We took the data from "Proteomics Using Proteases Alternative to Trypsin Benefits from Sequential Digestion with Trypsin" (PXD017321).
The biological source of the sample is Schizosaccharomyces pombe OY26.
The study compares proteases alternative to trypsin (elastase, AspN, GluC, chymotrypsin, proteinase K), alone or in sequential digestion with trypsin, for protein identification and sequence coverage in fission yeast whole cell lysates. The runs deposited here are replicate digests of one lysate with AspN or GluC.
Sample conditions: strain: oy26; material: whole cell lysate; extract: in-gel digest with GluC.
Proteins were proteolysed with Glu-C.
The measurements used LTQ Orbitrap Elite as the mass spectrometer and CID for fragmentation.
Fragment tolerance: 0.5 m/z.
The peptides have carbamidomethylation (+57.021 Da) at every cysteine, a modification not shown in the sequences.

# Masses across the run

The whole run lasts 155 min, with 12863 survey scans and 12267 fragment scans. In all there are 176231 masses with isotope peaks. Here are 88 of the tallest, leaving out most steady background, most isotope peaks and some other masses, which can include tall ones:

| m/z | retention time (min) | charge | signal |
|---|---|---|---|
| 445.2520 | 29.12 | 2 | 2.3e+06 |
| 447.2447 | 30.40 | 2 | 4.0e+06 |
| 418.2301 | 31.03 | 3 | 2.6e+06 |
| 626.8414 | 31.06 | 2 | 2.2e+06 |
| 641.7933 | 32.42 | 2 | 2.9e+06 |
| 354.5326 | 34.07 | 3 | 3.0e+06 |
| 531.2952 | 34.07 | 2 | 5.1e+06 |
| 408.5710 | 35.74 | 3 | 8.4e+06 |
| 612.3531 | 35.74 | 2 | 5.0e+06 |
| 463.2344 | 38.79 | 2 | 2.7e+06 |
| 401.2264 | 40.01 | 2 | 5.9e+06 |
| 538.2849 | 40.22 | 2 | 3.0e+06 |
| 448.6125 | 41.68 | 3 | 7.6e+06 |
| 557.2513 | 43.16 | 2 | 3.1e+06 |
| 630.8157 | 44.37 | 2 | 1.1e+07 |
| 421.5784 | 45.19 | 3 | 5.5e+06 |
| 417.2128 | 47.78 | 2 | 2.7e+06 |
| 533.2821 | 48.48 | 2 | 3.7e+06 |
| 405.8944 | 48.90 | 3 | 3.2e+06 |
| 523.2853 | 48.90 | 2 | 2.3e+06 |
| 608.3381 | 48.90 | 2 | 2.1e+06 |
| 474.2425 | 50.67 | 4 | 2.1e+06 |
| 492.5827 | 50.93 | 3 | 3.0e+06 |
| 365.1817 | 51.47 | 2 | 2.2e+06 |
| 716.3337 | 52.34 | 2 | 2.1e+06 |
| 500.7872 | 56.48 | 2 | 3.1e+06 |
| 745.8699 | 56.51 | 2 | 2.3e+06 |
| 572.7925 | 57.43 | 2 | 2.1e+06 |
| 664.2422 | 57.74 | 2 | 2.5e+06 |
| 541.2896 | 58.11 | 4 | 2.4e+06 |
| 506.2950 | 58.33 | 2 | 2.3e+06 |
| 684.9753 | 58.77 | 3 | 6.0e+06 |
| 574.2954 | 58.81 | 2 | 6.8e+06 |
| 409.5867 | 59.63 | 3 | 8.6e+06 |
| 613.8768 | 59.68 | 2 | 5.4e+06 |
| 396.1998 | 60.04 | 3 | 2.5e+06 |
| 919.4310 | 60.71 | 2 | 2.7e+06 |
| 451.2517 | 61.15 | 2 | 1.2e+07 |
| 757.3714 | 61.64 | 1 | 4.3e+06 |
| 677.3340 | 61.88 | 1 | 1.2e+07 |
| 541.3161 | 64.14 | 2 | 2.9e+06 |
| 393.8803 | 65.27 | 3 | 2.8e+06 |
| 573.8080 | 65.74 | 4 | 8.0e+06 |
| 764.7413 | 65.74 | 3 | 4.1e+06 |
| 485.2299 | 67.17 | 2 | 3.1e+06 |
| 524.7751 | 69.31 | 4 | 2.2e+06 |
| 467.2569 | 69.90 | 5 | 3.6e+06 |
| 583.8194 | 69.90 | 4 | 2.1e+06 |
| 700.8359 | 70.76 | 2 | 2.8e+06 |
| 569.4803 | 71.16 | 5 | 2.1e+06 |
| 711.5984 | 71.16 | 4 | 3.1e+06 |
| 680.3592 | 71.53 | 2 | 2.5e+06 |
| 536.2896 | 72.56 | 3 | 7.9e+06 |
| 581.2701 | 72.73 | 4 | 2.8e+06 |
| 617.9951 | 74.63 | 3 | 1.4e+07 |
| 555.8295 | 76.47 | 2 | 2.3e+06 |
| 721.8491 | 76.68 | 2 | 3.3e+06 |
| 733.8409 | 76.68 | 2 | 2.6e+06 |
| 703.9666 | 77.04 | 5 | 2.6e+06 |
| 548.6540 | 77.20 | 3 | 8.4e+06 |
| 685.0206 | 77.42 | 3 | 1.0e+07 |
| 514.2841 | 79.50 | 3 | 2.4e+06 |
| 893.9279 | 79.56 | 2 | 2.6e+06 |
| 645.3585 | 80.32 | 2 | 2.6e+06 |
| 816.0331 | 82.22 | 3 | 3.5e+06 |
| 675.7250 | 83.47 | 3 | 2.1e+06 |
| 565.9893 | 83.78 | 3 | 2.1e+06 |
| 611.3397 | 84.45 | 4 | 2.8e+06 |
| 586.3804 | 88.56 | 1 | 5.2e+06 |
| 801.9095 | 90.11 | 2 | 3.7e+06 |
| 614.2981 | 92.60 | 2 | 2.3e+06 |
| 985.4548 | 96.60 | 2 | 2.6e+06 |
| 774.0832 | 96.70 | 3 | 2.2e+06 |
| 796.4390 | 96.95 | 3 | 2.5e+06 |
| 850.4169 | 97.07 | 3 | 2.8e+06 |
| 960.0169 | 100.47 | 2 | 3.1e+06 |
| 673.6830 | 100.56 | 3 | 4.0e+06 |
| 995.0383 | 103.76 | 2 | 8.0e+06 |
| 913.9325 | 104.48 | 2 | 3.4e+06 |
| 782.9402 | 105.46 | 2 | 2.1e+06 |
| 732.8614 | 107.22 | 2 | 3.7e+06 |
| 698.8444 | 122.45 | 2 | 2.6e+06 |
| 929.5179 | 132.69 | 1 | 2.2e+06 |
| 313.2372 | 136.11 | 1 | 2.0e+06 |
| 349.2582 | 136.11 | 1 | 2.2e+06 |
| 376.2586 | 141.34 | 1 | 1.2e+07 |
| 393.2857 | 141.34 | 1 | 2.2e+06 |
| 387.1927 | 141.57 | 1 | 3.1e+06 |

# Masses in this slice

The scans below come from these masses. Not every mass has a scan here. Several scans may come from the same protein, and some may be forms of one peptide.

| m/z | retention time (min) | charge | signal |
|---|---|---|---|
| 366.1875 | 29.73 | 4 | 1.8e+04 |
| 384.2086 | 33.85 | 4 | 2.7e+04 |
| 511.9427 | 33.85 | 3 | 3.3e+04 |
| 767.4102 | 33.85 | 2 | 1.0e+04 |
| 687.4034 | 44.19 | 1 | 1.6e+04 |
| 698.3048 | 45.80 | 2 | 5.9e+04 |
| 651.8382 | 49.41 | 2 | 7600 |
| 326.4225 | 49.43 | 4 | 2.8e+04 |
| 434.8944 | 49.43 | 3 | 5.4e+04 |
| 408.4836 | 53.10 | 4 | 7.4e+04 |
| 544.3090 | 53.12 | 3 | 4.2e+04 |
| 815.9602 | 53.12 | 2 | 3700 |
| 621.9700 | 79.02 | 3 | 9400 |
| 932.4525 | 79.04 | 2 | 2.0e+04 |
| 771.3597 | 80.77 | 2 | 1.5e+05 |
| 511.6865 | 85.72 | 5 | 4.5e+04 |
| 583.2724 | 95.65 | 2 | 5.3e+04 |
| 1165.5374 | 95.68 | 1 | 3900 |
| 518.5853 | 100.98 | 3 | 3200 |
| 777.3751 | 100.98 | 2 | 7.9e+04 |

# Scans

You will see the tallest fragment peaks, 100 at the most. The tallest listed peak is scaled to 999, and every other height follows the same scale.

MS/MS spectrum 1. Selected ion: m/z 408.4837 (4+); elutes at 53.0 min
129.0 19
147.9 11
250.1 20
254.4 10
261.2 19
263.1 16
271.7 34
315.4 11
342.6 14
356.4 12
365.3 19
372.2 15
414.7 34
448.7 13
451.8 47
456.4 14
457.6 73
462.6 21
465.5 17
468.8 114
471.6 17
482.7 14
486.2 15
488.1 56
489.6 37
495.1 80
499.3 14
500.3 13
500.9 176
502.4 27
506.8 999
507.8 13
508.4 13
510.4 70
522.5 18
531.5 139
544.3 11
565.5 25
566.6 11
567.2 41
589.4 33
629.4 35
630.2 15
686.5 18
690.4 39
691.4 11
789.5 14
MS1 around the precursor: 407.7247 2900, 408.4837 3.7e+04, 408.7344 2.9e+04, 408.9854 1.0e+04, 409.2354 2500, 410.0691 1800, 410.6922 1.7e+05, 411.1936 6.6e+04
Proposed peptide: INRDASGKVTSLKLE, probability 99%
Protein: Probable glutamate--tRNA ligase, cytoplasmic (gus1, O13775)
Assigned peaks: b4++ = 250.1, y13+++ = 468.8, y9++ = 488.1, y14-H2O+++ or y14-NH3+++ = 500.9, y4 = 502.4, y14+++ = 506.8, y10++ = 531.5, b11++ = 565.5, y11++ = 567.2, y5 = 589.4, a6 = 629.4, y6 = 690.4, y6 M+1 = 691.4

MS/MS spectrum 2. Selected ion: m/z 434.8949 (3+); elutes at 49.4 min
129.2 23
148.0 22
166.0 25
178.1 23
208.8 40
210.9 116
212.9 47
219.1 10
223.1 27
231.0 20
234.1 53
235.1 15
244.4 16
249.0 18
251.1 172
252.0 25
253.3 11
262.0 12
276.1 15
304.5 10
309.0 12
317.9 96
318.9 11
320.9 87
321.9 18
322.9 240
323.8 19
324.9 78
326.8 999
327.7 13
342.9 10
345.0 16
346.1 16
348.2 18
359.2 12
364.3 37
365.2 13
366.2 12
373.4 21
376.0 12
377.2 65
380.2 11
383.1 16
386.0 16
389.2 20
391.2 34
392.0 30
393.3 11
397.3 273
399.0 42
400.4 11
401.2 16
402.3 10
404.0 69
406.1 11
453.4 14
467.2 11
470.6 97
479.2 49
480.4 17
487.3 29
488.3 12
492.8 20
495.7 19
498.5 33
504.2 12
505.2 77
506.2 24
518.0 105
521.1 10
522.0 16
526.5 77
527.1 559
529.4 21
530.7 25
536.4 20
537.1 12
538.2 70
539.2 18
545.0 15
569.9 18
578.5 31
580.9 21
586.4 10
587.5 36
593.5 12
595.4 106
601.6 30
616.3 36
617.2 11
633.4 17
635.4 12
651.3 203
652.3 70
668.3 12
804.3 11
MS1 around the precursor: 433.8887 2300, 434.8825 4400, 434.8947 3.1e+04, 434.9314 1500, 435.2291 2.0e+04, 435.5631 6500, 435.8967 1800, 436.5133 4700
Proposed peptide: LHLDGDFKKTE, probability 99%
Protein: Probable glutamate--tRNA ligase, cytoplasmic (gus1, O13775)
Assigned peaks: y1 = 148.0, a2 = 223.1, b2 = 251.1, y5-H2O++ or b6-NH3++ = 317.9, y5++ = 326.8, b3 = 364.3, y3 = 377.2, y10+++ = 397.3, y8++ = 470.6, b4 = 479.2, b4 M+1 = 480.4, y4-H2O = 487.3, y4-H2O M+1 = 488.3, y4 = 505.2, y4 M+1 = 506.2, y9-H2O++ = 518.0, y9++ = 527.1, y10++ = 595.4, b6 = 651.3

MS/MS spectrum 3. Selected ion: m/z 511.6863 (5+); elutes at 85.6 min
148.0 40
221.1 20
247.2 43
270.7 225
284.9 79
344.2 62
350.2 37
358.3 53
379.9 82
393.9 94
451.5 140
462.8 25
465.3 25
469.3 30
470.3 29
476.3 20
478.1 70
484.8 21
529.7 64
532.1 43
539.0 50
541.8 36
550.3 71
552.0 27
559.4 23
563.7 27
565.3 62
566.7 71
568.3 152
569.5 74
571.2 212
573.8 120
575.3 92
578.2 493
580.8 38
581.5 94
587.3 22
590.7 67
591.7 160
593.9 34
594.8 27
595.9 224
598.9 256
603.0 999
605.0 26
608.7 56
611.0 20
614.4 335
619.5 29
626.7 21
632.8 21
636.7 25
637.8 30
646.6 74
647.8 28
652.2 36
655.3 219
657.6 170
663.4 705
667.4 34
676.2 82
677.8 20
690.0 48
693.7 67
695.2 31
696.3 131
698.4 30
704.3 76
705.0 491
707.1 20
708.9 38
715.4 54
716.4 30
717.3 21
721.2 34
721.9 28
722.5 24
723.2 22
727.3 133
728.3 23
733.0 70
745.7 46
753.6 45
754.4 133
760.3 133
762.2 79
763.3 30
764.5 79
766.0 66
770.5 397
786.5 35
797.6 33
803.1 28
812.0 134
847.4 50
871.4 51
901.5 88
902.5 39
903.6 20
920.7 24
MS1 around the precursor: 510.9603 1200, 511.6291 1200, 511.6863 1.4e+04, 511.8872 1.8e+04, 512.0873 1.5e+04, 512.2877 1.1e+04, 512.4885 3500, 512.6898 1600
Proposed peptide: FHSPVFADVGIKNLKKGDIIQVE, probability 95%
Protein: Probable glutamate--tRNA ligase, cytoplasmic (gus1, O13775)
Assigned peaks: y2 = 247.2, a3 = 344.2, b7++ = 393.9, b8++ or y8++ = 451.5, b4 = 469.3, b5 = 568.3, b5 M+1 = 569.5, y17+++ = 614.4, y18+++ = 663.4, y19+++ = 696.3, b6 = 715.4, b14-H2O++ = 754.4, b21+++ = 770.5, b7 = 786.5, y8 or b8 = 901.5

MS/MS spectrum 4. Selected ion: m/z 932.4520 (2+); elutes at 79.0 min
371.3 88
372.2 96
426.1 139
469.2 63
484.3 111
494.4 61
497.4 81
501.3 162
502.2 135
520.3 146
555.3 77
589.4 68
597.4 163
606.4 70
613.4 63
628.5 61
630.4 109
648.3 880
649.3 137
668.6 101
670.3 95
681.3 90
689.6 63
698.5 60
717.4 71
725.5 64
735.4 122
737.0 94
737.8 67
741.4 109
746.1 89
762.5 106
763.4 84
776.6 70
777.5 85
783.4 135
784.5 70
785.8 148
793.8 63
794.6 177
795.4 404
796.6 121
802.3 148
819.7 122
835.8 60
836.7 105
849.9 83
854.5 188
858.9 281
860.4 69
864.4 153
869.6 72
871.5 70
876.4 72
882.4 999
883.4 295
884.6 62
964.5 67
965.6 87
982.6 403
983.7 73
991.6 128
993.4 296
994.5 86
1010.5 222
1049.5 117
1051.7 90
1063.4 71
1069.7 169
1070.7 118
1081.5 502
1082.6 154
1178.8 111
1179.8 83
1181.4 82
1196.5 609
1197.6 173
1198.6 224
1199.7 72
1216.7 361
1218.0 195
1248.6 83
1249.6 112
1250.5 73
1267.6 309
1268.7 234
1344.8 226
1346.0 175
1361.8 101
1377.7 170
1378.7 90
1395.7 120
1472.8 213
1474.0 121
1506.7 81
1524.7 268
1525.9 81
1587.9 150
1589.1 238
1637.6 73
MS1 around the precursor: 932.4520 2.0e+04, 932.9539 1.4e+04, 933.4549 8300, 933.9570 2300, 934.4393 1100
Proposed peptide: ILIEQADAQSFKQDEE, probability 99%
Protein: Probable glutamate--tRNA ligase, cytoplasmic (gus1, O13775)
Assigned peaks: b4 = 469.2, y4 = 520.3, b5 = 597.4, y5 = 648.3, y5 M+1 = 649.3, b6 = 668.6, y12++ = 698.5, b7 = 783.4, b7 M+1 = 784.5, b14++ = 794.6, y6 = 795.4, y14++ = 819.7, b8 = 854.5, y7-H2O = 864.4, y7 = 882.4, y7 M+1 = 883.4, b9-H2O = 964.5, b9-NH3 = 965.6, b9 = 982.6, b9 M+1 = 983.7, y8 = 1010.5, y9-H2O = 1063.4, b10 = 1069.7, b10 M+1 = 1070.7, y9 = 1081.5, y9 M+1 = 1082.6, y10 = 1196.5, y10 M+1 = 1197.6, b11-H2O = 1198.6, b11 = 1216.7, y11-H2O = 1249.6, y11 = 1267.6, y11 M+1 = 1268.7, b12 = 1344.8, y12-H2O = 1377.7, y12-H2O M+1 = 1378.7, y12 = 1395.7, b13 = 1472.8, b13 M+1 = 1474.0, y13-H2O = 1506.7, y13 = 1524.7, b14 = 1587.9, y14 = 1637.6

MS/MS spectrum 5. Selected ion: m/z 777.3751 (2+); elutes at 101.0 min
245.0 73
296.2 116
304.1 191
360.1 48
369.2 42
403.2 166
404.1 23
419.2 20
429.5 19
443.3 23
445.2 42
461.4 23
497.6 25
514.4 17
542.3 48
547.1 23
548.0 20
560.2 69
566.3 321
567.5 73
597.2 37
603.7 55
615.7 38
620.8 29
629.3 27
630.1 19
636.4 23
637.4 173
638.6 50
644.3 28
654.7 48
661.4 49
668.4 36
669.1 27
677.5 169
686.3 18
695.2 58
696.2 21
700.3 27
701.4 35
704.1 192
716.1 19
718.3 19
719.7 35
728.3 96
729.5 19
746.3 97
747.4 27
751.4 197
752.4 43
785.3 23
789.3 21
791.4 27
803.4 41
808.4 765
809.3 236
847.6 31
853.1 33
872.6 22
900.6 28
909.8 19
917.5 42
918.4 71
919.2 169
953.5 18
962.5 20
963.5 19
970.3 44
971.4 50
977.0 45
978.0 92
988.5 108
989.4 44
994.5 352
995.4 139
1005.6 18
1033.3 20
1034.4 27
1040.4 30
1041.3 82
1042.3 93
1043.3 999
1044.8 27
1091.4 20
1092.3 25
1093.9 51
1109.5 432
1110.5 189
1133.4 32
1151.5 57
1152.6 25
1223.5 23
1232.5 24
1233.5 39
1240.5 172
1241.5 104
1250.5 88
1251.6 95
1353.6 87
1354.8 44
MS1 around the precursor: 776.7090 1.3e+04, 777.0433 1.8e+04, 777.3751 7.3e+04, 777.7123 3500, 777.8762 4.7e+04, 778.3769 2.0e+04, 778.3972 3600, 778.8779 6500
Proposed peptide: VTLMDWGNAYVRE, probability 99%
Protein: Probable glutamate--tRNA ligase, cytoplasmic (gus1, O13775)
Assigned peaks: b3-H2O = 296.2, y2 = 304.1, y3 = 403.2, y3 M+1 = 404.1, b4 = 445.2, b5-H2O = 542.3, b5 = 560.2, y4 = 566.3, y4 M+1 = 567.5, y10++ = 620.8, y5 = 637.4, y11++ = 677.5, b12++ = 704.1, b6-H2O = 728.3, b6-H2O M+1 = 729.5, b6 = 746.3, b6 M+1 = 747.4, y6 = 751.4, y6 M+1 = 752.4, b7-H2O = 785.3, y7-NH3 = 791.4, b7 = 803.4, y7 = 808.4, y7 M+1 = 809.3, b8 = 917.5, b9-NH3 = 971.4, b9 = 988.5, b9 M+1 = 989.4, y8 = 994.5, y8 M+1 = 995.4, y9-H2O = 1091.4, y9 = 1109.5, y9 M+1 = 1110.5, b10 = 1151.5, b10 M+1 = 1152.6, y10-NH3 = 1223.5, b11-H2O = 1232.5, b11-NH3 = 1233.5, y10 = 1240.5, y10 M+1 = 1241.5, b11 = 1250.5, y11 = 1353.6, y11 M+1 = 1354.8

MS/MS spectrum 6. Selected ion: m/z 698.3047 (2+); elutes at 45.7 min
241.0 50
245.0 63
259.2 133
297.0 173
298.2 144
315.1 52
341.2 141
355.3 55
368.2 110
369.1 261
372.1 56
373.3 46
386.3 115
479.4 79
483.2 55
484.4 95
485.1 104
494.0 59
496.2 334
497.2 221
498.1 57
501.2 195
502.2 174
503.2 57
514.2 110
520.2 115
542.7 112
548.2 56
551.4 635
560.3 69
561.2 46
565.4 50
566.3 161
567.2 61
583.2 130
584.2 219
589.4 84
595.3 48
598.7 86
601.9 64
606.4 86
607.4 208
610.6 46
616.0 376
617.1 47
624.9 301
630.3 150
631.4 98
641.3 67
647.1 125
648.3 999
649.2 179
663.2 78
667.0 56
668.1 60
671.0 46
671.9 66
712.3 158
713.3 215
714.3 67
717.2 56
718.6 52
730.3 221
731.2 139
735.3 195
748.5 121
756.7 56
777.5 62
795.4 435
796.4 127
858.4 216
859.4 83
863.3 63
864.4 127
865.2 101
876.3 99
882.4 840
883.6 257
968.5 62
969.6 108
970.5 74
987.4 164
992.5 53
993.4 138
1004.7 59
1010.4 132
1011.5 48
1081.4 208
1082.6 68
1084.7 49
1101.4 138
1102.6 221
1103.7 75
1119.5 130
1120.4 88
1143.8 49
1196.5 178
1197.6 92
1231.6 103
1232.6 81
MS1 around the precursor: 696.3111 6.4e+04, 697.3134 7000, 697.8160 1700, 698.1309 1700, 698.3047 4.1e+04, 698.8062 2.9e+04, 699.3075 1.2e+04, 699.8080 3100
Against scan 4, this peptide measures about 468.29 Da lighter. Recurring here: scan 4's y4, y5, y6, y7, y8, y9 and y10. Moved by the same mass: scan 4's b7 to 315.1 (b3 here), b8 to 386.3 (b4 here), b9 to 514.2 (b5 here), b12 to 876.3 (b8 here), b14 to 1119.5 (b10 here).
Proposed peptide: QADAQSFKQDEE, probability 99%
Protein: Probable glutamate--tRNA ligase, cytoplasmic (gus1, O13775)
Assigned peaks: b3-H2O = 297.0, b3 = 315.1, b4-H2O = 368.2, b4-NH3 = 369.1, b4 = 386.3, b5-H2O = 496.2, b5 = 514.2, y4 = 520.2, b10-H2O++ = 551.4, b6-H2O = 583.2, b6-NH3 = 584.2, y10++ = 598.7, b11++ = 624.9, y5-H2O = 630.3, y5 = 648.3, y5 M+1 = 649.2, b7-H2O = 730.3, y6 = 795.4, y6 M+1 = 796.4, b8-H2O = 858.4, y7-H2O = 864.4, b8 = 876.3, y7 = 882.4, y7 M+1 = 883.6, b9-NH3 = 987.4, y8-H2O = 992.5, y8-NH3 = 993.4, y8 = 1010.4, y8 M+1 = 1011.5, y9 = 1081.4, y9 M+1 = 1082.6, b10-H2O = 1101.4, b10 = 1119.5, b10 M+1 = 1120.4, y10 = 1196.5, y10 M+1 = 1197.6, b11-NH3 = 1231.6, b11-NH3 M+1 = 1232.6

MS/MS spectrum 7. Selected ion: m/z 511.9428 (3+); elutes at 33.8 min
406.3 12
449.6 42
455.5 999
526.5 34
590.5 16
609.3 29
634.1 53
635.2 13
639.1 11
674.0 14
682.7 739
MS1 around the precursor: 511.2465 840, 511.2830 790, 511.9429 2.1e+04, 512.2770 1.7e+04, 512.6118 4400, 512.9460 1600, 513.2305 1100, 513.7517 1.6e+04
Proposed peptide: GIPSKHRDRPIEE, probability 90%
Protein: Probable glutamate--tRNA ligase, cytoplasmic (gus1, O13775)
Assigned peaks: y11+++ = 455.5, y8++ = 526.5, y10++ = 634.1, y11++ = 682.7

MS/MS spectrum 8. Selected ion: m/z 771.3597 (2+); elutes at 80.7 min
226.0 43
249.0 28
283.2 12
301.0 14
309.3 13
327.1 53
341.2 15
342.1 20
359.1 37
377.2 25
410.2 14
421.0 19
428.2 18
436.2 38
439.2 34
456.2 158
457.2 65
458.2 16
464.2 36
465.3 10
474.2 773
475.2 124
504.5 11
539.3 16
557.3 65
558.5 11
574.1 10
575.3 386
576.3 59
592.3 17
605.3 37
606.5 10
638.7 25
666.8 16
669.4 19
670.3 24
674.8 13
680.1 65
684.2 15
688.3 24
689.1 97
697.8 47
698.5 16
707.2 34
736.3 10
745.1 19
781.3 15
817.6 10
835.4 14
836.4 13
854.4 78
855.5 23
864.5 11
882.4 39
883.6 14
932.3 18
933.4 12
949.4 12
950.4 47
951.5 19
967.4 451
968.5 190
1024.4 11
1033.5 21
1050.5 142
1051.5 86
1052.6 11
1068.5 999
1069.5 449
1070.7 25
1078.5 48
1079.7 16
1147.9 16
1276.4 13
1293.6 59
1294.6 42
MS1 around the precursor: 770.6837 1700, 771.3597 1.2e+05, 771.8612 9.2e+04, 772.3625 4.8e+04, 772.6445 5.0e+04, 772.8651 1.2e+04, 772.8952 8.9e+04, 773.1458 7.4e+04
Proposed peptide: GENYKDFLTPQTE, probability 99%
Protein: Probable glutamate--tRNA ligase, cytoplasmic (gus1, O13775)
Assigned peaks: y2 = 249.0, y3-H2O = 359.1, y3 = 377.2, a4 = 436.2, y4-H2O = 456.2, b4 = 464.2, b4 M+1 = 465.3, y4 = 474.2, y4 M+1 = 475.2, y5-H2O = 557.3, y5-H2O M+1 = 558.5, y5 = 575.3, y5 M+1 = 576.3, y6-H2O = 670.3, y6 = 688.3, b12++ = 697.8, b6 = 707.2, b7 = 854.4, b7 M+1 = 855.5, b8 = 967.4, b8 M+1 = 968.5, b9-H2O = 1050.5, b9 = 1068.5, b9 M+1 = 1069.5, y9 = 1078.5, b11 = 1293.6, b11 M+1 = 1294.6

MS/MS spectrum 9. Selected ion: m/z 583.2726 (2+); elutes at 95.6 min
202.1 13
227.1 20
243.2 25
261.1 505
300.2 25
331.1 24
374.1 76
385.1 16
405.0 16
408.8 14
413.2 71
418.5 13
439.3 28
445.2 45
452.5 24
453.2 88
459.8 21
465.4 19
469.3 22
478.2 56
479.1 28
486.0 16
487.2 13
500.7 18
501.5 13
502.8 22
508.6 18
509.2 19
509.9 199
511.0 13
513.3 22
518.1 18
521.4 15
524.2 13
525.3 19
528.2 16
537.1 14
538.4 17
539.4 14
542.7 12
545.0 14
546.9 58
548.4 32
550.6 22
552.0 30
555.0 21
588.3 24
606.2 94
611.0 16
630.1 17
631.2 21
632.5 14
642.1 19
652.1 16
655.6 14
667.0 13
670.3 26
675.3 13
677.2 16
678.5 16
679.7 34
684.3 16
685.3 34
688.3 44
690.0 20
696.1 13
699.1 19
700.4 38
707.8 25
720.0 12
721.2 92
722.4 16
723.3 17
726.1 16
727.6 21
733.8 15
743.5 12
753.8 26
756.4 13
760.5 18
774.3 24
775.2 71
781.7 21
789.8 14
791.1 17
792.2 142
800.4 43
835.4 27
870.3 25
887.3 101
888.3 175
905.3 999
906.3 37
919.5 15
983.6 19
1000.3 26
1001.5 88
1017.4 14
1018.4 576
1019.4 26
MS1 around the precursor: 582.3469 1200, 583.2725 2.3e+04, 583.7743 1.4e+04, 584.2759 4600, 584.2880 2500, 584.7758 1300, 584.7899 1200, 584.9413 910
Proposed peptide: NSEFQDAILE, probability 99%
Protein: Probable glutamate--tRNA ligase, cytoplasmic (gus1, O13775)
Assigned peaks: y2 = 261.1, b3 = 331.1, y3 = 374.1, y4 = 445.2, b4 = 478.2, b5-H2O = 588.3, b5 = 606.2, y6-H2O = 670.3, y6 = 688.3, b6 = 721.2, b7-H2O = 774.3, b7-NH3 = 775.2, b7 = 792.2, y7 = 835.4, b8-H2O = 887.3, b8-NH3 = 888.3, b8 = 905.3, b8 M+1 = 906.3, b9-H2O = 1000.3, b9-NH3 = 1001.5, b9 = 1018.4, b9 M+1 = 1019.4

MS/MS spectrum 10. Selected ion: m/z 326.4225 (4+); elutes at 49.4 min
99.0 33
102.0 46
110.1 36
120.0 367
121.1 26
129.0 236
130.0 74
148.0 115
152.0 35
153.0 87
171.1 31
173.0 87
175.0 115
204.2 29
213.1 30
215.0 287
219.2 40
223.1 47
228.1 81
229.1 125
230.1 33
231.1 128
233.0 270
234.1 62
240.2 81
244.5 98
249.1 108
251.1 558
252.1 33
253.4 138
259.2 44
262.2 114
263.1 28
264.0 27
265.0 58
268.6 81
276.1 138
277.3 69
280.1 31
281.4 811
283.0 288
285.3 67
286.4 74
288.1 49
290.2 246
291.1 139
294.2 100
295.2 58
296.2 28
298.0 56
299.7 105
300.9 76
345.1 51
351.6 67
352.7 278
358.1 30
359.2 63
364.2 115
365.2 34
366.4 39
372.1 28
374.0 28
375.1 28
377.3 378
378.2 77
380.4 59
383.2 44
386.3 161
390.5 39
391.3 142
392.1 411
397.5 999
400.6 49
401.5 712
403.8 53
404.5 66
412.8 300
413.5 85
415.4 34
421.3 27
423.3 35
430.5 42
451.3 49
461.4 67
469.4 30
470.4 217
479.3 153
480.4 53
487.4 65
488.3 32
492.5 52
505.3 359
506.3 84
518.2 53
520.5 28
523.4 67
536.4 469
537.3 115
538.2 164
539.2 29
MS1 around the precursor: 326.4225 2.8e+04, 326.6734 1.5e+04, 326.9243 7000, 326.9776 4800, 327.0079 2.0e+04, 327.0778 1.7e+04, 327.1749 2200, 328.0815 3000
The same neutral mass as scan 2, at another charge and at about the same time. Shared peaks include that scan's b2, b3, b4, y1, y3, y4, y8++ and y10+++.
Proposed peptide: LHLDGDFKKTE, probability 99%
Protein: Probable glutamate--tRNA ligase, cytoplasmic (gus1, O13775)
Assigned peaks: imm. H = 110.1, imm. F = 120.0, y1 = 148.0, b4++ = 240.2, y2 = 249.1, b2 = 251.1, y4++ = 253.4, b5++ = 268.6, b3 = 364.2, b3 M+1 = 365.2, y3 = 377.3, y3 M+1 = 378.2, y10+++ = 397.5, y7++ = 412.8, y8++ = 470.4, b4 = 479.3, b4 M+1 = 480.4, y4 = 505.3, y4 M+1 = 506.3, b5 = 536.4, b5 M+1 = 537.3

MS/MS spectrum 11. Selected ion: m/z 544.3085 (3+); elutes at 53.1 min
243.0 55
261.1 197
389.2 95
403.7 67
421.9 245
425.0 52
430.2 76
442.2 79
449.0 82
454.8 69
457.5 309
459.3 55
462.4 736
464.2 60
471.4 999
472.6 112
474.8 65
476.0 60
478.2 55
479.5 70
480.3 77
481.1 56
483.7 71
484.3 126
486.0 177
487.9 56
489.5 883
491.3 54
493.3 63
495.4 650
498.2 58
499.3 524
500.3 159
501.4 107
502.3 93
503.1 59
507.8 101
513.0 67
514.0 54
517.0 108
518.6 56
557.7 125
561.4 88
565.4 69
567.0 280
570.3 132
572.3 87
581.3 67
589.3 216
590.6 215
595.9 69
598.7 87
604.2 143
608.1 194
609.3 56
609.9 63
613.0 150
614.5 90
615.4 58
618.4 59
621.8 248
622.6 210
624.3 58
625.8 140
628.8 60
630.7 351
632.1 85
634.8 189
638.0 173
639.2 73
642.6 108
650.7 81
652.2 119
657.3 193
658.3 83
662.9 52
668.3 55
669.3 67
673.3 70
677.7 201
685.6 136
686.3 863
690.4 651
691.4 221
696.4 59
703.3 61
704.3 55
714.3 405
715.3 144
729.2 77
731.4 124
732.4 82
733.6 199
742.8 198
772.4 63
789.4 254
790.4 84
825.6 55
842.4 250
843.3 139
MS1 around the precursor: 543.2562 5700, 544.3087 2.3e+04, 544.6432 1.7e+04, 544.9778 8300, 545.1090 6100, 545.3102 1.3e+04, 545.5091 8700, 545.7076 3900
The same neutral mass as scan 1, at another charge and at about the same time. The peaks in common include scan 1's y4, y5, y6 and y11++.
Proposed peptide: INRDASGKVTSLKLE, probability 99%
Protein: Probable glutamate--tRNA ligase, cytoplasmic (gus1, O13775)
Assigned peaks: y2 = 261.1, y3 = 389.2, b8++ = 421.9, y8++ = 459.3, b9-H2O++ = 462.4, b9++ = 471.4, y4-H2O = 484.3, b14+++ = 495.4, b4 = 499.3, b4 M+1 = 500.3, y4 = 502.3, y11++ = 567.0, b5 = 570.3, y5-NH3 = 572.3, y5 = 589.3, b12++ = 621.8, y12++ = 624.3, b6 = 657.3, b6 M+1 = 658.3, y6-NH3 = 673.3, b13++ = 686.3, y6 = 690.4, y6 M+1 = 691.4, b7 = 714.3, b7 M+1 = 715.3, y7 = 789.4, y7 M+1 = 790.4, b8 = 842.4, b8 M+1 = 843.3

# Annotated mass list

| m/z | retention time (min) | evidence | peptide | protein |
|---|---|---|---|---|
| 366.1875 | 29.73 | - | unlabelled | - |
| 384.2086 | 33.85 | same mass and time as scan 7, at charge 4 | GIPSKHRDRPIEE | gus1 |
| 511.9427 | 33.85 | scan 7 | GIPSKHRDRPIEE | gus1 |
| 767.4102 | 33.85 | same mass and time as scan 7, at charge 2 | GIPSKHRDRPIEE | gus1 |
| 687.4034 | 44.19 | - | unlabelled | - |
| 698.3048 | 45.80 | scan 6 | QADAQSFKQDEE | gus1 |
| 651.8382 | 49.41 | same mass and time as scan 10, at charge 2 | LHLDGDFKKTE | gus1 |
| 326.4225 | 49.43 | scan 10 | LHLDGDFKKTE | gus1 |
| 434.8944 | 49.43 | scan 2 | LHLDGDFKKTE | gus1 |
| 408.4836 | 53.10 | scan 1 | INRDASGKVTSLKLE | gus1 |
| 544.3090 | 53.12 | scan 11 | INRDASGKVTSLKLE | gus1 |
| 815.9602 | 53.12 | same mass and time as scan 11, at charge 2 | INRDASGKVTSLKLE | gus1 |
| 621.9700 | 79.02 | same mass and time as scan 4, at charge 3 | ILIEQADAQSFKQDEE | gus1 |
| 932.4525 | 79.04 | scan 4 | ILIEQADAQSFKQDEE | gus1 |
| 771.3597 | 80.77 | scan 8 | GENYKDFLTPQTE | gus1 |
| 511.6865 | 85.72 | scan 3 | FHSPVFADVGIKNLKKGDIIQVE | gus1 |
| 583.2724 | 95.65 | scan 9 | NSEFQDAILE | gus1 |
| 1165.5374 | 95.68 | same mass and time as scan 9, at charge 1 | NSEFQDAILE | gus1 |
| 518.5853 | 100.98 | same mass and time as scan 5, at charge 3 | VTLMDWGNAYVRE | gus1 |
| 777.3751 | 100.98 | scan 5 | VTLMDWGNAYVRE | gus1 |

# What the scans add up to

- Scans 1, 2, 3, 4, 5, 6, 7, 8, 9, 10 and 11: 9 peptides of Probable glutamate--tRNA ligase, cytoplasmic (gus1, O13775). These scans cover residues 254-263, 315-327, 561-615 and 647-682 of its 716 residues.